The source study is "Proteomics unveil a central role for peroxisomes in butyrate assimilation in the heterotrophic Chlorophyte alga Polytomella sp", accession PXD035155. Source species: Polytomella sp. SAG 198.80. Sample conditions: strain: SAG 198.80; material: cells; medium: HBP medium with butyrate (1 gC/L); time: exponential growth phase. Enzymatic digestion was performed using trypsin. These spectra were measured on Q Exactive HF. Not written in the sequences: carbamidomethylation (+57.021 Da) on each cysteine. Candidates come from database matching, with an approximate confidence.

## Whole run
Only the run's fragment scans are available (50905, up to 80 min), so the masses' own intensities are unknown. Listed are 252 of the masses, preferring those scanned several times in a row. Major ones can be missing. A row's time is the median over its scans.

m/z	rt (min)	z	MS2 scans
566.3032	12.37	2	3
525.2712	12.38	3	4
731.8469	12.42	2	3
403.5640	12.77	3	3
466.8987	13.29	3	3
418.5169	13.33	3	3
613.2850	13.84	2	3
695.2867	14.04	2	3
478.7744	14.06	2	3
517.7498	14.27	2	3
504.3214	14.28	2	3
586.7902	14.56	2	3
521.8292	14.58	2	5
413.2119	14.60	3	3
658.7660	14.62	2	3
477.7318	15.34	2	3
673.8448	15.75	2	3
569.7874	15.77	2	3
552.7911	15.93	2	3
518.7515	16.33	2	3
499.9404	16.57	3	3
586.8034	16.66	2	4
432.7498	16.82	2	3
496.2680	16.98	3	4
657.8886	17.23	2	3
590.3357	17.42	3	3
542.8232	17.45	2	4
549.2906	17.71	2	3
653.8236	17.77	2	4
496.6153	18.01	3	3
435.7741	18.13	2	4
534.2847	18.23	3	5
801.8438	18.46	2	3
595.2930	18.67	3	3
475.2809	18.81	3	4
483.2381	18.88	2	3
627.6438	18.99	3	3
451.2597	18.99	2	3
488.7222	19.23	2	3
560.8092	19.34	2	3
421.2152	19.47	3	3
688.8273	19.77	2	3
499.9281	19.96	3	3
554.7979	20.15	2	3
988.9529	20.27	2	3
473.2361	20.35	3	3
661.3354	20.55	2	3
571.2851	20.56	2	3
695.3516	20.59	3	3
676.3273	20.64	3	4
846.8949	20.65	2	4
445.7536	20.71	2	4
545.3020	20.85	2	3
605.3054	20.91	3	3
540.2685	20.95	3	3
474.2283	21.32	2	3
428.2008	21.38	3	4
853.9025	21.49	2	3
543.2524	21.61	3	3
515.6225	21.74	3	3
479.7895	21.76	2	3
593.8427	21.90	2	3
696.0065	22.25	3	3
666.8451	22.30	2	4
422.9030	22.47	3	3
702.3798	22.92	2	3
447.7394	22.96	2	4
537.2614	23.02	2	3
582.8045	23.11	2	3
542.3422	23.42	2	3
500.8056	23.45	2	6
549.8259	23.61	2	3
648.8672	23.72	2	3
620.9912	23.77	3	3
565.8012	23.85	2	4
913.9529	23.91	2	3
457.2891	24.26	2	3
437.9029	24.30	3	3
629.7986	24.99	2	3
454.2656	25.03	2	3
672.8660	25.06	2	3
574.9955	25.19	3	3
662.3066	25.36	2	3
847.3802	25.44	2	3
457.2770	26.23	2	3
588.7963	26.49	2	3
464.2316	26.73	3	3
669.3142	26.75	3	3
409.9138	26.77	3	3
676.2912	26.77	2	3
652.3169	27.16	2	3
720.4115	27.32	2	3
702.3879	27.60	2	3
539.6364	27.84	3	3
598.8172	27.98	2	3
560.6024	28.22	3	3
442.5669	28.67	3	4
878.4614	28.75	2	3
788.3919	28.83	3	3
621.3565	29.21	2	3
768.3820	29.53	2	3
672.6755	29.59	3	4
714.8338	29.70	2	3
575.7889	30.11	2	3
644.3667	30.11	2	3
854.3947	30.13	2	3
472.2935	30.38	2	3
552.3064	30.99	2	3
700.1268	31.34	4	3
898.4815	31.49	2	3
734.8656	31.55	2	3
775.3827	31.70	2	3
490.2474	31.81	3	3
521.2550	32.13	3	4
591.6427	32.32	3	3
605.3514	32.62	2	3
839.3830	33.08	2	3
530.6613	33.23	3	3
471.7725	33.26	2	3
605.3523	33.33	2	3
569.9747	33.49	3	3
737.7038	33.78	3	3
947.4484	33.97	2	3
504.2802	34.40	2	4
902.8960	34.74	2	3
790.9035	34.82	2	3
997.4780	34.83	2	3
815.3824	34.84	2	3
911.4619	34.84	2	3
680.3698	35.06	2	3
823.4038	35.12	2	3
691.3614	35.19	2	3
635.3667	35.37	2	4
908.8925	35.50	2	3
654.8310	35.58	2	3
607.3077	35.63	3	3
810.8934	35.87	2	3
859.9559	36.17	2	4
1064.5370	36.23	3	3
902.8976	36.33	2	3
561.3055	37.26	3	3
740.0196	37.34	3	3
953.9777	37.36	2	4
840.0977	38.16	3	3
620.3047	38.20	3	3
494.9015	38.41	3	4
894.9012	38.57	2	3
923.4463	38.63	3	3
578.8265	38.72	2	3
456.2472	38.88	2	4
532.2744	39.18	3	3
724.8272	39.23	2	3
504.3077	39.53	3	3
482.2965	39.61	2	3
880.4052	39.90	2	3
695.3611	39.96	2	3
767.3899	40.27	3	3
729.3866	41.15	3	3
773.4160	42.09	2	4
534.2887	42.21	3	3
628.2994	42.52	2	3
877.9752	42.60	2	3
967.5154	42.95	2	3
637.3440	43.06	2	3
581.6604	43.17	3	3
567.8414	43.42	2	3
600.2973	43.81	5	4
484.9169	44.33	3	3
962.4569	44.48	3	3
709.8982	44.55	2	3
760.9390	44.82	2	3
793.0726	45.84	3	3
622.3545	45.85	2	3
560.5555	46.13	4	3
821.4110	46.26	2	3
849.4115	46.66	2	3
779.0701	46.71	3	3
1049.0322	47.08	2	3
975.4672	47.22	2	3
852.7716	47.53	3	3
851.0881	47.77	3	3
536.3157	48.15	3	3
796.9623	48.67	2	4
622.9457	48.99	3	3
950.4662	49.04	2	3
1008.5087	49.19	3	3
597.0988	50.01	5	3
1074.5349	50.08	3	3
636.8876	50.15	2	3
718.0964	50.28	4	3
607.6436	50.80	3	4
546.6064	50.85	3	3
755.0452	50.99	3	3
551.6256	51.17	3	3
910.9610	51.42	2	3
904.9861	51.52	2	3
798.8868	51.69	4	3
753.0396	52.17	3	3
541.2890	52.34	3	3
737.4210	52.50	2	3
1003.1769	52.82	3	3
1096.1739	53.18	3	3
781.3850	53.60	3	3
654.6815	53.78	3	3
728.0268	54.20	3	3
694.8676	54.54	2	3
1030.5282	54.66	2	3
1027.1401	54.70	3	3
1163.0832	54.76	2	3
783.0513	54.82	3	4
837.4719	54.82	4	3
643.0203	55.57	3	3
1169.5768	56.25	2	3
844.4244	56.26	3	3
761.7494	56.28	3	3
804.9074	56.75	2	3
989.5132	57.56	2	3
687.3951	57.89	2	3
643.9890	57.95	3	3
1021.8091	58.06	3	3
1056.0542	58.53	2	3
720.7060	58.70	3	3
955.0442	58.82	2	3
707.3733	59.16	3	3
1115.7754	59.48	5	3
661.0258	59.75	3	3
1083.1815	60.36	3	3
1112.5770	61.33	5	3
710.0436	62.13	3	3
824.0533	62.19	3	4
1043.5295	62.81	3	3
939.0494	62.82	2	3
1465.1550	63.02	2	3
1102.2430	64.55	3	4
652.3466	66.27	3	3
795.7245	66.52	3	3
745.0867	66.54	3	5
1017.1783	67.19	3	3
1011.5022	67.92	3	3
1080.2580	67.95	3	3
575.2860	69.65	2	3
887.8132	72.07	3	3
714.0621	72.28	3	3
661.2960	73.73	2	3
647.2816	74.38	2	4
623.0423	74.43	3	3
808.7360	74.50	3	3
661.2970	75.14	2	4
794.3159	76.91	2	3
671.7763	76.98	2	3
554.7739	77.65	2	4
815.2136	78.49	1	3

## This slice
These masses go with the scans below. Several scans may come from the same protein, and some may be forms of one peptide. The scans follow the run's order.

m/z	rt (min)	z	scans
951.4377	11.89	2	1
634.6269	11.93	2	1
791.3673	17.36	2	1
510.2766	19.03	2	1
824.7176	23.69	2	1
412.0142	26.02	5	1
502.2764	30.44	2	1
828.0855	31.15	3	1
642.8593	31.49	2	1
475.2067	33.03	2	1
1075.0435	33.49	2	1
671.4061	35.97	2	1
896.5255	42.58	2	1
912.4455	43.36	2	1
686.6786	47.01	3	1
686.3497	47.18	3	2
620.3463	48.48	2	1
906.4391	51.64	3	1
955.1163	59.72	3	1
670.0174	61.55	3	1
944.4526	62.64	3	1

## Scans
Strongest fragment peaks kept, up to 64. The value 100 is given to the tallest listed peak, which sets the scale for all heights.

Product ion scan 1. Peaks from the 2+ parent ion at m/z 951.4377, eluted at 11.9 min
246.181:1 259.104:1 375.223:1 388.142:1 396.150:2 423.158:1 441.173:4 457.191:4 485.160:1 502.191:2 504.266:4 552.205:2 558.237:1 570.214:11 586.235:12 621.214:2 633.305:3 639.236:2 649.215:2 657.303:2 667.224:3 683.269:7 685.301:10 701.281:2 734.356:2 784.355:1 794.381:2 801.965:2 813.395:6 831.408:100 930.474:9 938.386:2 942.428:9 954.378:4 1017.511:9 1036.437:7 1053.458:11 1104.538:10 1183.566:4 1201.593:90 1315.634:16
Peak assignments:
246.18 y2
375.22 y3
504.27 y4
633.31 y5
734.36 y6
831.41 y7
930.47 y8
1017.51 y9
1104.54 y10
1201.59 y11
1315.63 y12
701.28 b7
813.40 y7-H2O
441.17 b5-NH3
570.21 b6-NH3
683.27 b7-H2O
1053.46 b11-H2O
942.43 precursor-H2O²⁺
259.10 int(SGN)
457.19 int(PTEE)
586.24 int(PTEEE)
685.30 int(PTEEEV)
Best hit: QASGNENPSSVPTEEEVK (99%)
From: K Homology domain-containing protein (PPAR00522_LOCUS8358, A0A7S0UXS2, Polytomella parva)

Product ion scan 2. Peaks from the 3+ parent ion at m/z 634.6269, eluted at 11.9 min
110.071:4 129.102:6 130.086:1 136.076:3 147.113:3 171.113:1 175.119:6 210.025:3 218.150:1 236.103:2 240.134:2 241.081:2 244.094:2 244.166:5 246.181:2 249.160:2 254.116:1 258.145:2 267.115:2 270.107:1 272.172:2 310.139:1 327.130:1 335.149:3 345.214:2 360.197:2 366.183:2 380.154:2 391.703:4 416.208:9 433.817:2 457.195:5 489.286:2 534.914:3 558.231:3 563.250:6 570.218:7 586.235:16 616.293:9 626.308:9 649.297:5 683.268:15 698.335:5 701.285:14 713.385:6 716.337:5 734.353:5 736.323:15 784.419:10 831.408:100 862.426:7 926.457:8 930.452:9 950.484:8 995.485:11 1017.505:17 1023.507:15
The same neutral mass as scan 1, at another charge and at about the same time. Shared peaks include that scan's b7, y2, y6, y7 and y9.
Peak assignments:
147.11 y1
246.18 y2
734.35 y6
831.41 y7
416.21 y7²⁺
1017.51 y9
701.29 b7
129.10 y1-H2O
130.09 y1-NH3
270.11 b3-NH3
327.13 b4-NH3
570.22 b6-NH3
683.27 b7-H2O
244.09 int(NE)
457.20 int(PTEE)
586.24 int(PTEEE)
Best hit: QASGNENPSSVPTEEEVK (90%)
From: K Homology domain-containing protein (PPAR00522_LOCUS8358, A0A7S0UXS2, Polytomella parva)

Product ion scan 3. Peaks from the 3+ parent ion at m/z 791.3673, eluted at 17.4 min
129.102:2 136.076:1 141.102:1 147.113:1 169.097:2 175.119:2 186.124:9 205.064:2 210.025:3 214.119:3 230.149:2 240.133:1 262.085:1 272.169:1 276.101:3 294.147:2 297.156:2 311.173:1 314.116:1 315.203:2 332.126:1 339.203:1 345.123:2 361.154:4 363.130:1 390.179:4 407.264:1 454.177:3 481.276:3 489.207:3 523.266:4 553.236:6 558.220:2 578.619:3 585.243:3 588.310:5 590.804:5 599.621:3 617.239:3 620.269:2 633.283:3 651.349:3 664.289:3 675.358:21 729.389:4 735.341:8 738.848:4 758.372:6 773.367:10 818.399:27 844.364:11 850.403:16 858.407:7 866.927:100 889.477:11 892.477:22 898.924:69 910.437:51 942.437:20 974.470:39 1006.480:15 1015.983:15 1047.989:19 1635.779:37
Peak assignments:
147.11 y1
294.15 y2
454.18 y3
617.24 y4
850.40 y13²⁺
898.92 y14²⁺
942.44 y15²⁺
1006.48 y17²⁺
214.12 b2
361.15 b3
489.21 b5
675.36 b13²⁺
129.10 y1-H2O
230.15 y2-CH4SO
390.18 y3-CH4SO
844.36 y6-CH4SO
818.40 y13-CH4SO²⁺
866.93 y14-CH4SO²⁺
910.44 y15-CH4SO²⁺
974.47 y17-CH4SO²⁺
297.16 b3-CH4SO
186.12 a2
276.10 int(M[Oxidation]GA)
407.26 int(PPLV)
136.08 imm(Y)
Best hit: NVM[Oxidation]GASPPLVNRPDYQYCM[Oxidation]K (99%)
From: assimilatory sulfite reductase (ferredoxin) (PPAR00522_LOCUS3157, A0A7S0UMK6, Polytomella parva)

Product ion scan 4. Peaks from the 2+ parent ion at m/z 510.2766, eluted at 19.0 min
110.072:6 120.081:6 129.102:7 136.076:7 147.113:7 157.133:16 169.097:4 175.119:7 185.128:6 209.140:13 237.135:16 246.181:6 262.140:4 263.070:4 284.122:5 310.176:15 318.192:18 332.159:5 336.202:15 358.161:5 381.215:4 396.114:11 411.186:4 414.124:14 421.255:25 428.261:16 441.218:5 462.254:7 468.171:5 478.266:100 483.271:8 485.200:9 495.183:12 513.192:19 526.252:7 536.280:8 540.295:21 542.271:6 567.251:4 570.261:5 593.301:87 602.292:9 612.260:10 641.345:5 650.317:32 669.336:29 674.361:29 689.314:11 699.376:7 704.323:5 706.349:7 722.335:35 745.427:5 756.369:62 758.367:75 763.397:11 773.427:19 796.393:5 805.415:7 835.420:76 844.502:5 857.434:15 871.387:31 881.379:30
Peak assignments:
147.11 y1
478.27 y4
358.16 b3
542.27 b5
689.31 b6
129.10 y1-H2O
Best hit: EEVIAM[Oxidation]LAK (80%)
From: assimilatory sulfite reductase (ferredoxin) (PPAR00522_LOCUS3157, A0A7S0UMK6, Polytomella parva), if the peptide is right
Probable second peptide in the scan: M[Oxidation]DYGDFVR (2+), giving y1 175.12, b2 263.07, y3 421.26, y4 536.28, y5 593.30, y6 756.37, y7 871.39

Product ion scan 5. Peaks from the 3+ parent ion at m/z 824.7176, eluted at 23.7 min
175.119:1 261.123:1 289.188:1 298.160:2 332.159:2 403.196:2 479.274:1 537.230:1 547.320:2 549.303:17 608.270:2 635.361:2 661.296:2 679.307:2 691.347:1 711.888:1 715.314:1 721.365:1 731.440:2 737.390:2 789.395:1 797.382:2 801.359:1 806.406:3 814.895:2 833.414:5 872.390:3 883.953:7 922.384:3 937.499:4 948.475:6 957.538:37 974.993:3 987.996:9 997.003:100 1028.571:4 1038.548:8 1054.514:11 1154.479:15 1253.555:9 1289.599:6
Peak assignments:
175.12 y1
737.39 y7
937.50 y9
1038.55 y10
711.89 y13²⁺
883.95 y16²⁺
948.48 y17²⁺
997.00 y18²⁺
1054.51 y19²⁺
806.41 y8-H2O
988.00 y18-H2O²⁺
Best hit: SEM[Oxidation]DPETNEREVTLSGTYGALR as its M+1 isotope (90%)
From: K Homology domain-containing protein (PPAR00522_LOCUS8358, A0A7S0UXS2, Polytomella parva)

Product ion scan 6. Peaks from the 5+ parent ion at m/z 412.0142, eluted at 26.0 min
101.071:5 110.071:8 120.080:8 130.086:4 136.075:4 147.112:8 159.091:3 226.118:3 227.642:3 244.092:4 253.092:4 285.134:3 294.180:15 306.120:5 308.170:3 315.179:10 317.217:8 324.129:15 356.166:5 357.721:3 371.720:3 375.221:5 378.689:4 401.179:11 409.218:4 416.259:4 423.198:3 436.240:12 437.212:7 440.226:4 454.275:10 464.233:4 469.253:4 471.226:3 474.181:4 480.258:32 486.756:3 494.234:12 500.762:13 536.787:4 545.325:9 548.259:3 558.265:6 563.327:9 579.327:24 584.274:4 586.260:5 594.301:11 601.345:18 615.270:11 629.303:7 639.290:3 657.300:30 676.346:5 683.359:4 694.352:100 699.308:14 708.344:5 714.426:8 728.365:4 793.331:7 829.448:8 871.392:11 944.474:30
Peak assignments:
147.11 y1
317.22 y3
454.28 y4
227.64 y4²⁺
601.35 y5
714.43 y6
357.72 y6²⁺
829.45 y7
944.47 y8
536.79 y9²⁺
594.30 y10²⁺
437.21 b4
728.37 b13²⁺
130.09 y1-NH3
464.23 y8-NH3²⁺
409.22 a4
308.17 int(HIG)
324.13 int(ADH)
423.20 int(DHIG)
469.25 int(IFHA)
474.18 int(DKDD)
110.07 imm(H)
120.08 imm(F)
136.08 imm(Y)
Best hit: LADHIGYVDKDDIFHAVK (99%)
From: assimilatory sulfite reductase (ferredoxin) (PPAR00522_LOCUS3157, A0A7S0UMK6, Polytomella parva)

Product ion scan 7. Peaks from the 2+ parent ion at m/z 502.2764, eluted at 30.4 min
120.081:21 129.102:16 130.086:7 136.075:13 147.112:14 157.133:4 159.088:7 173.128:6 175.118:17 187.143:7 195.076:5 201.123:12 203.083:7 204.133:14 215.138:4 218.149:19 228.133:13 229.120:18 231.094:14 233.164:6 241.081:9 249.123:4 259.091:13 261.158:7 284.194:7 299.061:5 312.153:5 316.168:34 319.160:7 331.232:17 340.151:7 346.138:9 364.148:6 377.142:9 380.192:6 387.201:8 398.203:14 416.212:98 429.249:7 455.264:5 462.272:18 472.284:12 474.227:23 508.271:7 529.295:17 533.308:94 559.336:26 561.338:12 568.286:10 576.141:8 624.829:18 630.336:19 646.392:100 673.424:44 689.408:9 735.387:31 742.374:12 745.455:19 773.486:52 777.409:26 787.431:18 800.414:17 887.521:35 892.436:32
Peak assignments:
147.11 y1
218.15 y2
331.23 y3
462.27 y4
533.31 y5
646.39 y6
745.46 y7
259.09 b2
129.10 y1-H2O
130.09 y1-NH3
201.12 y2-NH3
241.08 b2-H2O
340.15 b3-H2O
231.09 a2
284.19 int(VIA)
316.17 int(IAM)
387.20 int(AMLA)
429.25 int(IAML)
Best hit: EEVIAMLAK (99%)
From: assimilatory sulfite reductase (ferredoxin) (PPAR00522_LOCUS3157, A0A7S0UMK6, Polytomella parva)

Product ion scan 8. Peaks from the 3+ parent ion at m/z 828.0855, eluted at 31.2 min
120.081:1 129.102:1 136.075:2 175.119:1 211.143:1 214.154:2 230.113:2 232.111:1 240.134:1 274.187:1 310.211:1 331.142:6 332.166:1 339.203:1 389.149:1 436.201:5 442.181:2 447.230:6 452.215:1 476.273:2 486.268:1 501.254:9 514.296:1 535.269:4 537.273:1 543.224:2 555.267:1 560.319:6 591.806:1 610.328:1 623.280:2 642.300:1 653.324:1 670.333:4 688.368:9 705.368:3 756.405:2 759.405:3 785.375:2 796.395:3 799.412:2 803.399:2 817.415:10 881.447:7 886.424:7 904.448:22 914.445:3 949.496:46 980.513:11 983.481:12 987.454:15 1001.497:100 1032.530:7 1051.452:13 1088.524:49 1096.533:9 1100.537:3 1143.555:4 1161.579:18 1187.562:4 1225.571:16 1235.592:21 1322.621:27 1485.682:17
Peak assignments:
175.12 y1
447.23 y4
560.32 y5
688.37 y6
817.42 y7
904.45 y8
1001.50 y9
501.25 y9²⁺
1088.52 y10
1235.59 y11
1322.62 y12
1485.68 y13
799.41 y7-H2O
886.42 y8-H2O
983.48 y9-H2O
442.18 b4-NH3
543.22 b5-NH3
670.33 b6-H2O
881.45 b8-NH3
980.51 b9-NH3
214.15 a2
211.14 int(PI)
310.21 int(PIV)
331.14 int(LGC)
120.08 imm(F)
136.08 imm(Y)
Best hit: QLGCTKPIVYSFSPSEQLSANR (99%)
From: Uncharacterized protein (PPAR00522_LOCUS2276, A0A7S0ULA3, Polytomella parva)

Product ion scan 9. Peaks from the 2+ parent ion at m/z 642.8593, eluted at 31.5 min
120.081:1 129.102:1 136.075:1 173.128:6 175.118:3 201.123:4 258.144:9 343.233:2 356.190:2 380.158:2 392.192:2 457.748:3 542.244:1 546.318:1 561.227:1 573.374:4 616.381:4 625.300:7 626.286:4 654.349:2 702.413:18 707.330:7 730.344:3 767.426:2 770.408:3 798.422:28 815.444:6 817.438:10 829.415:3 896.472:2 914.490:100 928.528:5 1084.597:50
Peak assignments:
175.12 y1
573.37 y5
702.41 y6
817.44 y7
914.49 y8
457.75 y8²⁺
1084.60 y10
201.12 b2
258.14 b3
896.47 y8-H2O
173.13 a2
542.24 int(PDESL)
Best hit: TVGLPDESLVVR (99%)
From: assimilatory sulfite reductase (ferredoxin) (PPAR00522_LOCUS3157, A0A7S0UMK6, Polytomella parva)

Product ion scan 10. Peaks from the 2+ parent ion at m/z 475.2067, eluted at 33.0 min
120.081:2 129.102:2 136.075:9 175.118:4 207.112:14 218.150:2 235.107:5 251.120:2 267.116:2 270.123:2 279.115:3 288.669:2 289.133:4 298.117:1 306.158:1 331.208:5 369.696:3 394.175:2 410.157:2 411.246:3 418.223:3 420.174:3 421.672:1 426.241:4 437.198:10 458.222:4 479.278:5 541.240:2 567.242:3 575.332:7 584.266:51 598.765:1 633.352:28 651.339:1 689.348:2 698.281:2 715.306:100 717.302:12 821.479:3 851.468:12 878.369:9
Peak assignments:
175.12 y1
306.16 y2
437.20 y3
584.27 y4
715.31 y5
878.37 y6
235.11 b2
289.13 y2-NH3
420.17 y3-NH3
567.24 y4-NH3
698.28 y5-NH3
207.11 a2
251.12 int(MF-CO)
279.12 int(MF)
410.16 int(MFM)
120.08 imm(F)
136.08 imm(Y)
Best hit: AYMFMMR (99%)
From: assimilatory sulfite reductase (ferredoxin) (PPAR00522_LOCUS3157, A0A7S0UMK6, Polytomella parva)

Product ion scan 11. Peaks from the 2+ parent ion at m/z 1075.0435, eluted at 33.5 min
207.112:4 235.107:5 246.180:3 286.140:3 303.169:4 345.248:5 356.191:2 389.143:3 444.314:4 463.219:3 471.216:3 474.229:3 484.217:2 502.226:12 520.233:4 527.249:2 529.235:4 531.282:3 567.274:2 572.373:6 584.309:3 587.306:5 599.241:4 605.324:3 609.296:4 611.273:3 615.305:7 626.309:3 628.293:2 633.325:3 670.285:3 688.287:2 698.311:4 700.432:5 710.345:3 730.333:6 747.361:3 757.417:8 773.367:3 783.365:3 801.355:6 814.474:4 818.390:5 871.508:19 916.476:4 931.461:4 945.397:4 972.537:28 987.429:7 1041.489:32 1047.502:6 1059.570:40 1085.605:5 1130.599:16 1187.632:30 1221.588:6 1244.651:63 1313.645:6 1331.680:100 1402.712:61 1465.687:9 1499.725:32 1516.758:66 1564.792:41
Peak assignments:
246.18 y2
345.25 y3
444.31 y4
572.37 y5
700.43 y6
814.47 y7
871.51 y8
972.54 y9
1059.57 y10
1130.60 y11
1187.63 y12
1244.65 y13
1331.68 y14
1402.71 y15
1516.76 y16
235.11 b2
463.22 b4
520.23 b5
633.33 b6
747.36 b7
818.39 b8
1499.73 y16-NH3
502.23 b5-H2O
615.31 b6-H2O
730.33 b7-NH3
207.11 a2
605.32 a6
286.14 int(LDG)
356.19 int(QQV)
Best hit: SFLDGLNASGGASTGNQQVVVK (99%)
From: K Homology domain-containing protein (PPAR00522_LOCUS8358, A0A7S0UXS2, Polytomella parva)

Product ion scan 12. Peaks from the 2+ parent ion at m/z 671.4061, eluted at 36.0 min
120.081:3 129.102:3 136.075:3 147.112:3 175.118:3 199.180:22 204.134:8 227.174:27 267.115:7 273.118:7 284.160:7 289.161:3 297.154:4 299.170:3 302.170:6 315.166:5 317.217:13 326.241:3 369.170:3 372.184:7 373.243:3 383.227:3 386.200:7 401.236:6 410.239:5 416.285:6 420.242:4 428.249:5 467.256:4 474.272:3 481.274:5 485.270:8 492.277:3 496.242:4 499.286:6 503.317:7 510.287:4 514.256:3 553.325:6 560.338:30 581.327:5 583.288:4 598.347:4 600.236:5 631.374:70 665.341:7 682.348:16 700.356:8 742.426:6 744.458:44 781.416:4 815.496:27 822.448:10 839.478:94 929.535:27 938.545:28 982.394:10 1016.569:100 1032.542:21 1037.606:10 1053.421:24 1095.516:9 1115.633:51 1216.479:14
Peak assignments:
147.11 y1
204.13 y2
317.22 y3
416.29 y4
503.32 y5
560.34 y6
631.37 y7
744.46 y8
815.50 y9
929.54 y10
1016.57 y11
1115.63 y12
227.17 b2
326.24 b3
598.35 b6
129.10 y1-H2O
510.29 b5-NH3
581.33 b6-NH3
199.18 a2
273.12 int(SNA)
299.17 int(NAI)
315.17 int(AGSV)
372.18 int(VSNA)
386.20 int(SNAI)
Best hit: LLVSNAIAGSVIGK (99%)
From: K Homology domain-containing protein (PPAR00522_LOCUS8358, A0A7S0UXS2, Polytomella parva)

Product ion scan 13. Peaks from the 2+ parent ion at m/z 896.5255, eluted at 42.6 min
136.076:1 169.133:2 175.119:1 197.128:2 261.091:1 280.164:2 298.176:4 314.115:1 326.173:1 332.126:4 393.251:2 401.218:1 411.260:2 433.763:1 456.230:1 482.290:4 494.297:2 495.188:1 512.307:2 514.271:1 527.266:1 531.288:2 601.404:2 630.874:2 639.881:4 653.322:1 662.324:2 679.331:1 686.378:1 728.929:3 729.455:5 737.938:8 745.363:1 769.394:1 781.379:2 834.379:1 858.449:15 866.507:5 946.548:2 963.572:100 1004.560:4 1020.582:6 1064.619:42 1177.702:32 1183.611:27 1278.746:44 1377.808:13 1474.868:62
Peak assignments:
175.12 y1
601.40 y5
729.46 y6
963.57 y8
482.29 y8²⁺
1064.62 y9
1177.70 y10
1278.75 y11
639.88 y11²⁺
1377.81 y12
1474.87 y13
737.94 y13²⁺
946.55 y8-NH3
630.87 y11-H2O²⁺
728.93 y13-H2O²⁺
169.13 int(PV-CO)
197.13 int(PV)
280.16 int(PVT-H2O)
298.18 int(PVT)
411.26 int(IPVT)
512.31 int(PVTLT)
Best hit: FGIPVTLTPHQSIILR (99%)
From: assimilatory sulfite reductase (ferredoxin) (PPAR00522_LOCUS3157, A0A7S0UMK6, Polytomella parva)
Probable second peptide in the scan: EMAYIPLDPVMQAQGK (2+), giving b2 261.09, b3 332.13, b4 495.19, y5 531.29, y6 662.32, y8 858.45, y11 1183.61

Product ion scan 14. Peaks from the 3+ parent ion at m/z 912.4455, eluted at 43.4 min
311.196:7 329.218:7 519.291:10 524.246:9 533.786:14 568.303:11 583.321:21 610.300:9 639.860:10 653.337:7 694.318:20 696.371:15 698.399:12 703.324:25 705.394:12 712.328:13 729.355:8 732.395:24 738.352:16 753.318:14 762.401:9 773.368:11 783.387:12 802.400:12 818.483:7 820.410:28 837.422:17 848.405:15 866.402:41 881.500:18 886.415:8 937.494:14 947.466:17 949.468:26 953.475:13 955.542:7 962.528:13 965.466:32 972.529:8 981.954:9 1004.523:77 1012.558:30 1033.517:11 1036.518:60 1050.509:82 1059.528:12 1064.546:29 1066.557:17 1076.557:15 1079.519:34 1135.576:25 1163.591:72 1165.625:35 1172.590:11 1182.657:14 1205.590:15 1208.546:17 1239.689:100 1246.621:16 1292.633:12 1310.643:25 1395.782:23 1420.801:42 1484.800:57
Peak assignments:
519.29 y4
705.39 y6
820.41 y7
949.47 y8
1050.51 y9
1163.59 y10
1310.64 y11
753.32 b6
866.40 b7
965.47 b8
1079.52 b9
1208.55 b10
712.33 b12²⁺
802.40 y7-H2O
1292.63 y11-H2O
848.41 b7-H2O
947.47 b8-H2O
703.32 b12-H2O²⁺
Best hit: HPLM[Oxidation]EELVNENTFITEDSVQLMK as its M+2 isotope (95%)
From: assimilatory sulfite reductase (ferredoxin) (PPAR00522_LOCUS3157, A0A7S0UMK6, Polytomella parva)

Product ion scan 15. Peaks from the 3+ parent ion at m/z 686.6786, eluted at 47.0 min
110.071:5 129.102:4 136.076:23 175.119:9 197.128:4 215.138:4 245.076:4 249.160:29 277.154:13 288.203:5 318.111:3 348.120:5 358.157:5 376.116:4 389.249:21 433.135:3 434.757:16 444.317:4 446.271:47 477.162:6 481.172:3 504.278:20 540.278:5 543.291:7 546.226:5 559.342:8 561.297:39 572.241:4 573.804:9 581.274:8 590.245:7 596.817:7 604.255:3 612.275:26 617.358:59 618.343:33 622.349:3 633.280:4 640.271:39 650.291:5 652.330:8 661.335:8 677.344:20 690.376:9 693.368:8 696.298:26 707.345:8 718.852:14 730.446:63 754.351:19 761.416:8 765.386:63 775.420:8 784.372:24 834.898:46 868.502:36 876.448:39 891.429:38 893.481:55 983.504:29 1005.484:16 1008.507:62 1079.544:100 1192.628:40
Peak assignments:
175.12 y1
288.20 y2
389.25 y3
446.27 y4
561.30 y5
765.39 y7
893.48 y8
1008.51 y9
1079.54 y10
540.28 y10²⁺
1192.63 y11
596.82 y11²⁺
661.34 y12²⁺
718.85 y13²⁺
784.37 y14²⁺
834.90 y15²⁺
891.43 y16²⁺
277.15 b2
543.29 y5-H2O
876.45 y8-NH3
652.33 y12-H2O²⁺
249.16 a2
197.13 int(LT-H2O)
215.14 int(LT)
245.08 int(DE)
348.12 int(TMD)
358.16 int(DEL)
376.12 int(MDE)
477.16 int(TMDE)
136.08 imm(Y)
Best hit: LYLTMDELADKFGN[Deamidated]GTLR (98%)
From: assimilatory sulfite reductase (ferredoxin) (PPAR00522_LOCUS3157, A0A7S0UMK6, Polytomella parva)

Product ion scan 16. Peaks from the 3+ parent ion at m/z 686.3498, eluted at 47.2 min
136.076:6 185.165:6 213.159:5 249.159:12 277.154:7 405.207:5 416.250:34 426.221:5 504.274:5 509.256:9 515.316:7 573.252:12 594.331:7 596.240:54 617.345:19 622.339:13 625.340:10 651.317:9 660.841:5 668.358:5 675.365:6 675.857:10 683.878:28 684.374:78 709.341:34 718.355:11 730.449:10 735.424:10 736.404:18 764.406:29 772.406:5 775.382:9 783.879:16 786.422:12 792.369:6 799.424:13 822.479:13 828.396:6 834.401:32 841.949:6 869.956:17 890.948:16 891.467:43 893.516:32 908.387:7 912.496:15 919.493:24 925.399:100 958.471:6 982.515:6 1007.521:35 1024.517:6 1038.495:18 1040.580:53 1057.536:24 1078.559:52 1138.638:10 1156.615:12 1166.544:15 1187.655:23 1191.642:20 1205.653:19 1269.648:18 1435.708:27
Compared with scan 15, this peptide measures about 0.99 Da lighter. Recurring here: that scan's b2. Moved by the same mass, divided by the ion's charge: scan 15's y7 to 764.41, y9 to 1007.52, y10 to 1078.56, y11 to 1191.64, y12²⁺ to 660.84.
Peak assignments:
617.35 y6
764.41 y7
1007.52 y9
504.27 y9²⁺
1078.56 y10
1191.64 y11
660.84 y12²⁺
1435.71 y13
718.36 y13²⁺
783.88 y14²⁺
834.40 y15²⁺
890.95 y16²⁺
277.15 b2
249.16 a2
136.08 imm(Y)
Best hit: LYLTMDELADKFGNGTLR (99%)
From: assimilatory sulfite reductase (ferredoxin) (PPAR00522_LOCUS3157, A0A7S0UMK6, Polytomella parva)

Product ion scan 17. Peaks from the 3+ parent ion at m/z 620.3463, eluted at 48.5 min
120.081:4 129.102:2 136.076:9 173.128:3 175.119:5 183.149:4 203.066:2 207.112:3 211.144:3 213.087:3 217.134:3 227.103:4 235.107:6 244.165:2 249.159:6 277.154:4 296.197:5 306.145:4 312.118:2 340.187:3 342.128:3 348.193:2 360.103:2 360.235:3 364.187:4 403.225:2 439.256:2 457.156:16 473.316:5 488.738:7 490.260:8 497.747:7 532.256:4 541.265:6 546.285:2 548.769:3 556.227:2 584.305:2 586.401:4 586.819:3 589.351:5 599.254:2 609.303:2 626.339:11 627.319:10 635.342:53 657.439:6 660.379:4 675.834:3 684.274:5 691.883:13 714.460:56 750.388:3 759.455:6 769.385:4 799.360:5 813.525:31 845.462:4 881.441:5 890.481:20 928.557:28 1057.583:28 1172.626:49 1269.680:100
Peak assignments:
175.12 y1
360.24 y3
473.32 y4
586.40 y5
657.44 y6
714.46 y7
813.53 y8
928.56 y9
1172.63 y11
586.82 y11²⁺
1269.68 y12
635.34 y12²⁺
691.88 y13²⁺
626.34 y12-H2O²⁺
296.20 b3-H2O
173.13 a2
183.15 int(LP-CO)
211.14 int(LP)
213.09 int(PD)
249.16 int(LY-CO)
277.15 int(LY)
342.13 int(PDE)
360.10 int(DED)
364.19 int(SLY)
457.16 int(PDED)
556.23 int(PDEDV)
136.08 imm(Y)
Best hit: LSLYLPDEDVGAILGKR (99%)
From: K Homology domain-containing protein (PPAR00522_LOCUS8358, A0A7S0UXS2, Polytomella parva)

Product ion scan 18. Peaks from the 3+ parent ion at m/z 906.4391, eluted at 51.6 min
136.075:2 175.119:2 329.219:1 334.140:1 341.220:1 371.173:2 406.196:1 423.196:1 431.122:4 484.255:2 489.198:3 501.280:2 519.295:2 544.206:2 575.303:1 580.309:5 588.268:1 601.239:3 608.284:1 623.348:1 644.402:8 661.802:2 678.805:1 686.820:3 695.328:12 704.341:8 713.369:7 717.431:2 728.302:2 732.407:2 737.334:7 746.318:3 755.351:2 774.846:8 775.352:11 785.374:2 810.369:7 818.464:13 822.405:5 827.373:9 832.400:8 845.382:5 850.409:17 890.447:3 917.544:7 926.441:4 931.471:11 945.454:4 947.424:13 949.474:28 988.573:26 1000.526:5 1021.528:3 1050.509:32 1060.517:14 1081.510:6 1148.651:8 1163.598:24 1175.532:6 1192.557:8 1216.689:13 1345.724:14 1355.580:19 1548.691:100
Peak assignments:
519.30 y4
1050.51 y9
1163.60 y10
608.28 b5
737.33 b6
850.41 b7
949.47 b8
1192.56 b10
704.34 b12²⁺
501.28 y4-H2O
832.40 b7-H2O
931.47 b8-H2O
1175.53 b10-NH3
588.27 b10-NH3²⁺
695.33 b12-H2O²⁺
341.22 int(VQL)
Best hit: HPLMEELVNENTFITEDSVQLMK (90%)
From: assimilatory sulfite reductase (ferredoxin) (PPAR00522_LOCUS3157, A0A7S0UMK6, Polytomella parva)

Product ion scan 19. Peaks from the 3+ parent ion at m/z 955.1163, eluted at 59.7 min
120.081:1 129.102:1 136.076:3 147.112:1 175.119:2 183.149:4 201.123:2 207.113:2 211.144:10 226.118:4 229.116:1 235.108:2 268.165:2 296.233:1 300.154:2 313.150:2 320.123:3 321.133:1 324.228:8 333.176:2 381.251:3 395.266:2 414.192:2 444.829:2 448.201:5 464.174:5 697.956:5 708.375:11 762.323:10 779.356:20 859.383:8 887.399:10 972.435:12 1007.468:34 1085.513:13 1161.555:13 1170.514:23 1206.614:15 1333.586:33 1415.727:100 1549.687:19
Peak assignments:
147.11 y1
333.18 y3
448.20 y4
779.36 y6
1007.47 y8
1170.51 y9
1333.59 y10
887.40 y15²⁺
235.11 b2
464.17 b4
129.10 y1-H2O
762.32 y6-NH3
859.38 b8-NH3
207.11 a2
300.15 int(DIA)
313.15 int(PQS)
136.08 imm(Y)
Best hit: YANDIADLLTPQSGAYYDIW[Dioxidation]LDGEK (40%)
From: assimilatory sulfite reductase (ferredoxin) (PPAR00522_LOCUS3157, A0A7S0UMK6, Polytomella parva), if the peptide is right

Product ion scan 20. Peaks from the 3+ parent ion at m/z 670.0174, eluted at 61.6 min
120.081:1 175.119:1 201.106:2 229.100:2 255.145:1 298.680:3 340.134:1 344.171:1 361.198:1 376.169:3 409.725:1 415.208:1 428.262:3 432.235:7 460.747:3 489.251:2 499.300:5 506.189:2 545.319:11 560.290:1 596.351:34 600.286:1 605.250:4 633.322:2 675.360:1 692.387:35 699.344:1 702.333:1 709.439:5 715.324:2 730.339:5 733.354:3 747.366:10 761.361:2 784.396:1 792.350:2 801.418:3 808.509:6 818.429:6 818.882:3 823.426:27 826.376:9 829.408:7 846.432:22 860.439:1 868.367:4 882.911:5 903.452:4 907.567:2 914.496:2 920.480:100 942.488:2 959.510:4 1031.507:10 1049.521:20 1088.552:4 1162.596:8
Peak assignments:
175.12 y1
361.20 y2
432.24 y3
545.32 y4
692.39 y5
823.43 y6
920.48 y7
460.75 y7²⁺
1049.52 y8
1162.60 y9
633.32 b5
747.37 b6
846.43 b7
959.51 b8
1088.55 b9
344.17 y2-NH3
415.21 y3-NH3
675.36 y5-NH3
903.45 y7-NH3
1031.51 y8-H2O
730.34 b6-NH3
829.41 b7-NH3
942.49 b8-NH3
201.11 int(PM-CO)
229.10 int(PM)
376.17 int(PMF)
489.25 int(PMFL)
506.19 int(DFEN)
560.29 int(PMFLA)
120.08 imm(F)
Best hit: LKDFENVLEPMFLAWR (99%)
From: assimilatory sulfite reductase (ferredoxin) (PPAR00522_LOCUS3157, A0A7S0UMK6, Polytomella parva)

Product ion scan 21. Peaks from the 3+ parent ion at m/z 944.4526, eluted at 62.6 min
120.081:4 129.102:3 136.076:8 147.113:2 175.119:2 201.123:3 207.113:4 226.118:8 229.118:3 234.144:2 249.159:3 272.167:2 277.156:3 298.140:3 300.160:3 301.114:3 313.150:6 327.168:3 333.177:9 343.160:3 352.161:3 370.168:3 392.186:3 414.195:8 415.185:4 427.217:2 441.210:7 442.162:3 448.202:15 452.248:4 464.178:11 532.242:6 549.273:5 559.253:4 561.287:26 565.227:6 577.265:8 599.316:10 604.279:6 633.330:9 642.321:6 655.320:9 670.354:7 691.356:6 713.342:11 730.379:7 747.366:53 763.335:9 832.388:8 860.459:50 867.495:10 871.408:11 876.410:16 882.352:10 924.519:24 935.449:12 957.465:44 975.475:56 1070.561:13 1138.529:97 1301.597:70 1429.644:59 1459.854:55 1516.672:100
Peak assignments:
147.11 y1
333.18 y3
448.20 y4
561.29 y5
747.37 y6
860.46 y7
975.48 y8
1138.53 y9
1301.60 y10
1429.64 y12
1516.67 y13
871.41 y15²⁺
464.18 b4
577.27 b5
763.34 b7
876.41 b8
129.10 y1-H2O
957.47 y8-H2O
559.25 b5-H2O
207.11 a2
201.12 int(DI-CO)
226.12 int(PQ)
229.12 int(DI)
301.11 int(AND)
313.15 int(PQS)
327.17 int(TPQ)
343.16 int(NDI)
414.20 int(ANDI)
441.21 int(PQSGA)
442.16 int(YYD)
136.08 imm(Y)
Best hit: YANDIADLLTPQSGAYYDIWLDGEK (99%)
From: assimilatory sulfite reductase (ferredoxin) (PPAR00522_LOCUS3157, A0A7S0UMK6, Polytomella parva)

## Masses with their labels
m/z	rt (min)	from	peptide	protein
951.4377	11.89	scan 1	QASGNENPSSVPTEEEVK	K Homology domain-containing protein (A0A7S0UXS2)
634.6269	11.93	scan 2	QASGNENPSSVPTEEEVK	K Homology domain-containing protein (A0A7S0UXS2)
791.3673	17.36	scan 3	NVM[Oxidation]GASPPLVNRPDYQYCM[Oxidation]K	assimilatory sulfite reductase (ferredoxin) (A0A7S0UMK6)
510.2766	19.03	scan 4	EEVIAM[Oxidation]LAK (uncertain)	assimilatory sulfite reductase (ferredoxin) (A0A7S0UMK6), if the peptide is right
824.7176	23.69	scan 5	SEM[Oxidation]DPETNEREVTLSGTYGALR as its M+1 isotope	K Homology domain-containing protein (A0A7S0UXS2)
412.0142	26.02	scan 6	LADHIGYVDKDDIFHAVK	assimilatory sulfite reductase (ferredoxin) (A0A7S0UMK6)
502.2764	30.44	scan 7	EEVIAMLAK	assimilatory sulfite reductase (ferredoxin) (A0A7S0UMK6)
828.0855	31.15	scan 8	QLGCTKPIVYSFSPSEQLSANR	Uncharacterized protein (A0A7S0ULA3)
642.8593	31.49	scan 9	TVGLPDESLVVR	assimilatory sulfite reductase (ferredoxin) (A0A7S0UMK6)
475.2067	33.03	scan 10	AYMFMMR	assimilatory sulfite reductase (ferredoxin) (A0A7S0UMK6)
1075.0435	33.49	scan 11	SFLDGLNASGGASTGNQQVVVK	K Homology domain-containing protein (A0A7S0UXS2)
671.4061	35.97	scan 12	LLVSNAIAGSVIGK	K Homology domain-containing protein (A0A7S0UXS2)
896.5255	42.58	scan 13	FGIPVTLTPHQSIILR	assimilatory sulfite reductase (ferredoxin) (A0A7S0UMK6)
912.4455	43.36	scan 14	HPLM[Oxidation]EELVNENTFITEDSVQLMK as its M+2 isotope	assimilatory sulfite reductase (ferredoxin) (A0A7S0UMK6)
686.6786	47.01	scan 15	LYLTMDELADKFGN[Deamidated]GTLR	assimilatory sulfite reductase (ferredoxin) (A0A7S0UMK6)
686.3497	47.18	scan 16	LYLTMDELADKFGNGTLR	assimilatory sulfite reductase (ferredoxin) (A0A7S0UMK6)
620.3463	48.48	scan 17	LSLYLPDEDVGAILGKR	K Homology domain-containing protein (A0A7S0UXS2)
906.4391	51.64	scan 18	HPLMEELVNENTFITEDSVQLMK	assimilatory sulfite reductase (ferredoxin) (A0A7S0UMK6)
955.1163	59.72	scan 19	YANDIADLLTPQSGAYYDIW[Dioxidation]LDGEK (only a guess)	assimilatory sulfite reductase (ferredoxin) (A0A7S0UMK6), if the peptide is right
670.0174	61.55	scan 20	LKDFENVLEPMFLAWR	assimilatory sulfite reductase (ferredoxin) (A0A7S0UMK6)
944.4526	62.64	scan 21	YANDIADLLTPQSGAYYDIWLDGEK	assimilatory sulfite reductase (ferredoxin) (A0A7S0UMK6)

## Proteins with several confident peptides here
- Scans 1, 2, 5, 11, 12 and 17: 5 peptides of K Homology domain-containing protein (PPAR00522_LOCUS8358, A0A7S0UXS2, Polytomella parva). These scans cover residues 6-41, 103-120, 229-245 and 266-287 of its 345 residues.
- Scans 3, 6, 7, 9, 10, 13, 14, 15, 16, 18, 20 and 21: 10 peptides of assimilatory sulfite reductase (ferredoxin) (PPAR00522_LOCUS3157, A0A7S0UMK6, Polytomella parva). These scans cover residues 68-90, 110-116, 128-145, 186-230, 326-343, 438-453, 461-469, 518-529 and 578-593 of its 642 residues. Scans 4 and 19 may belong here too.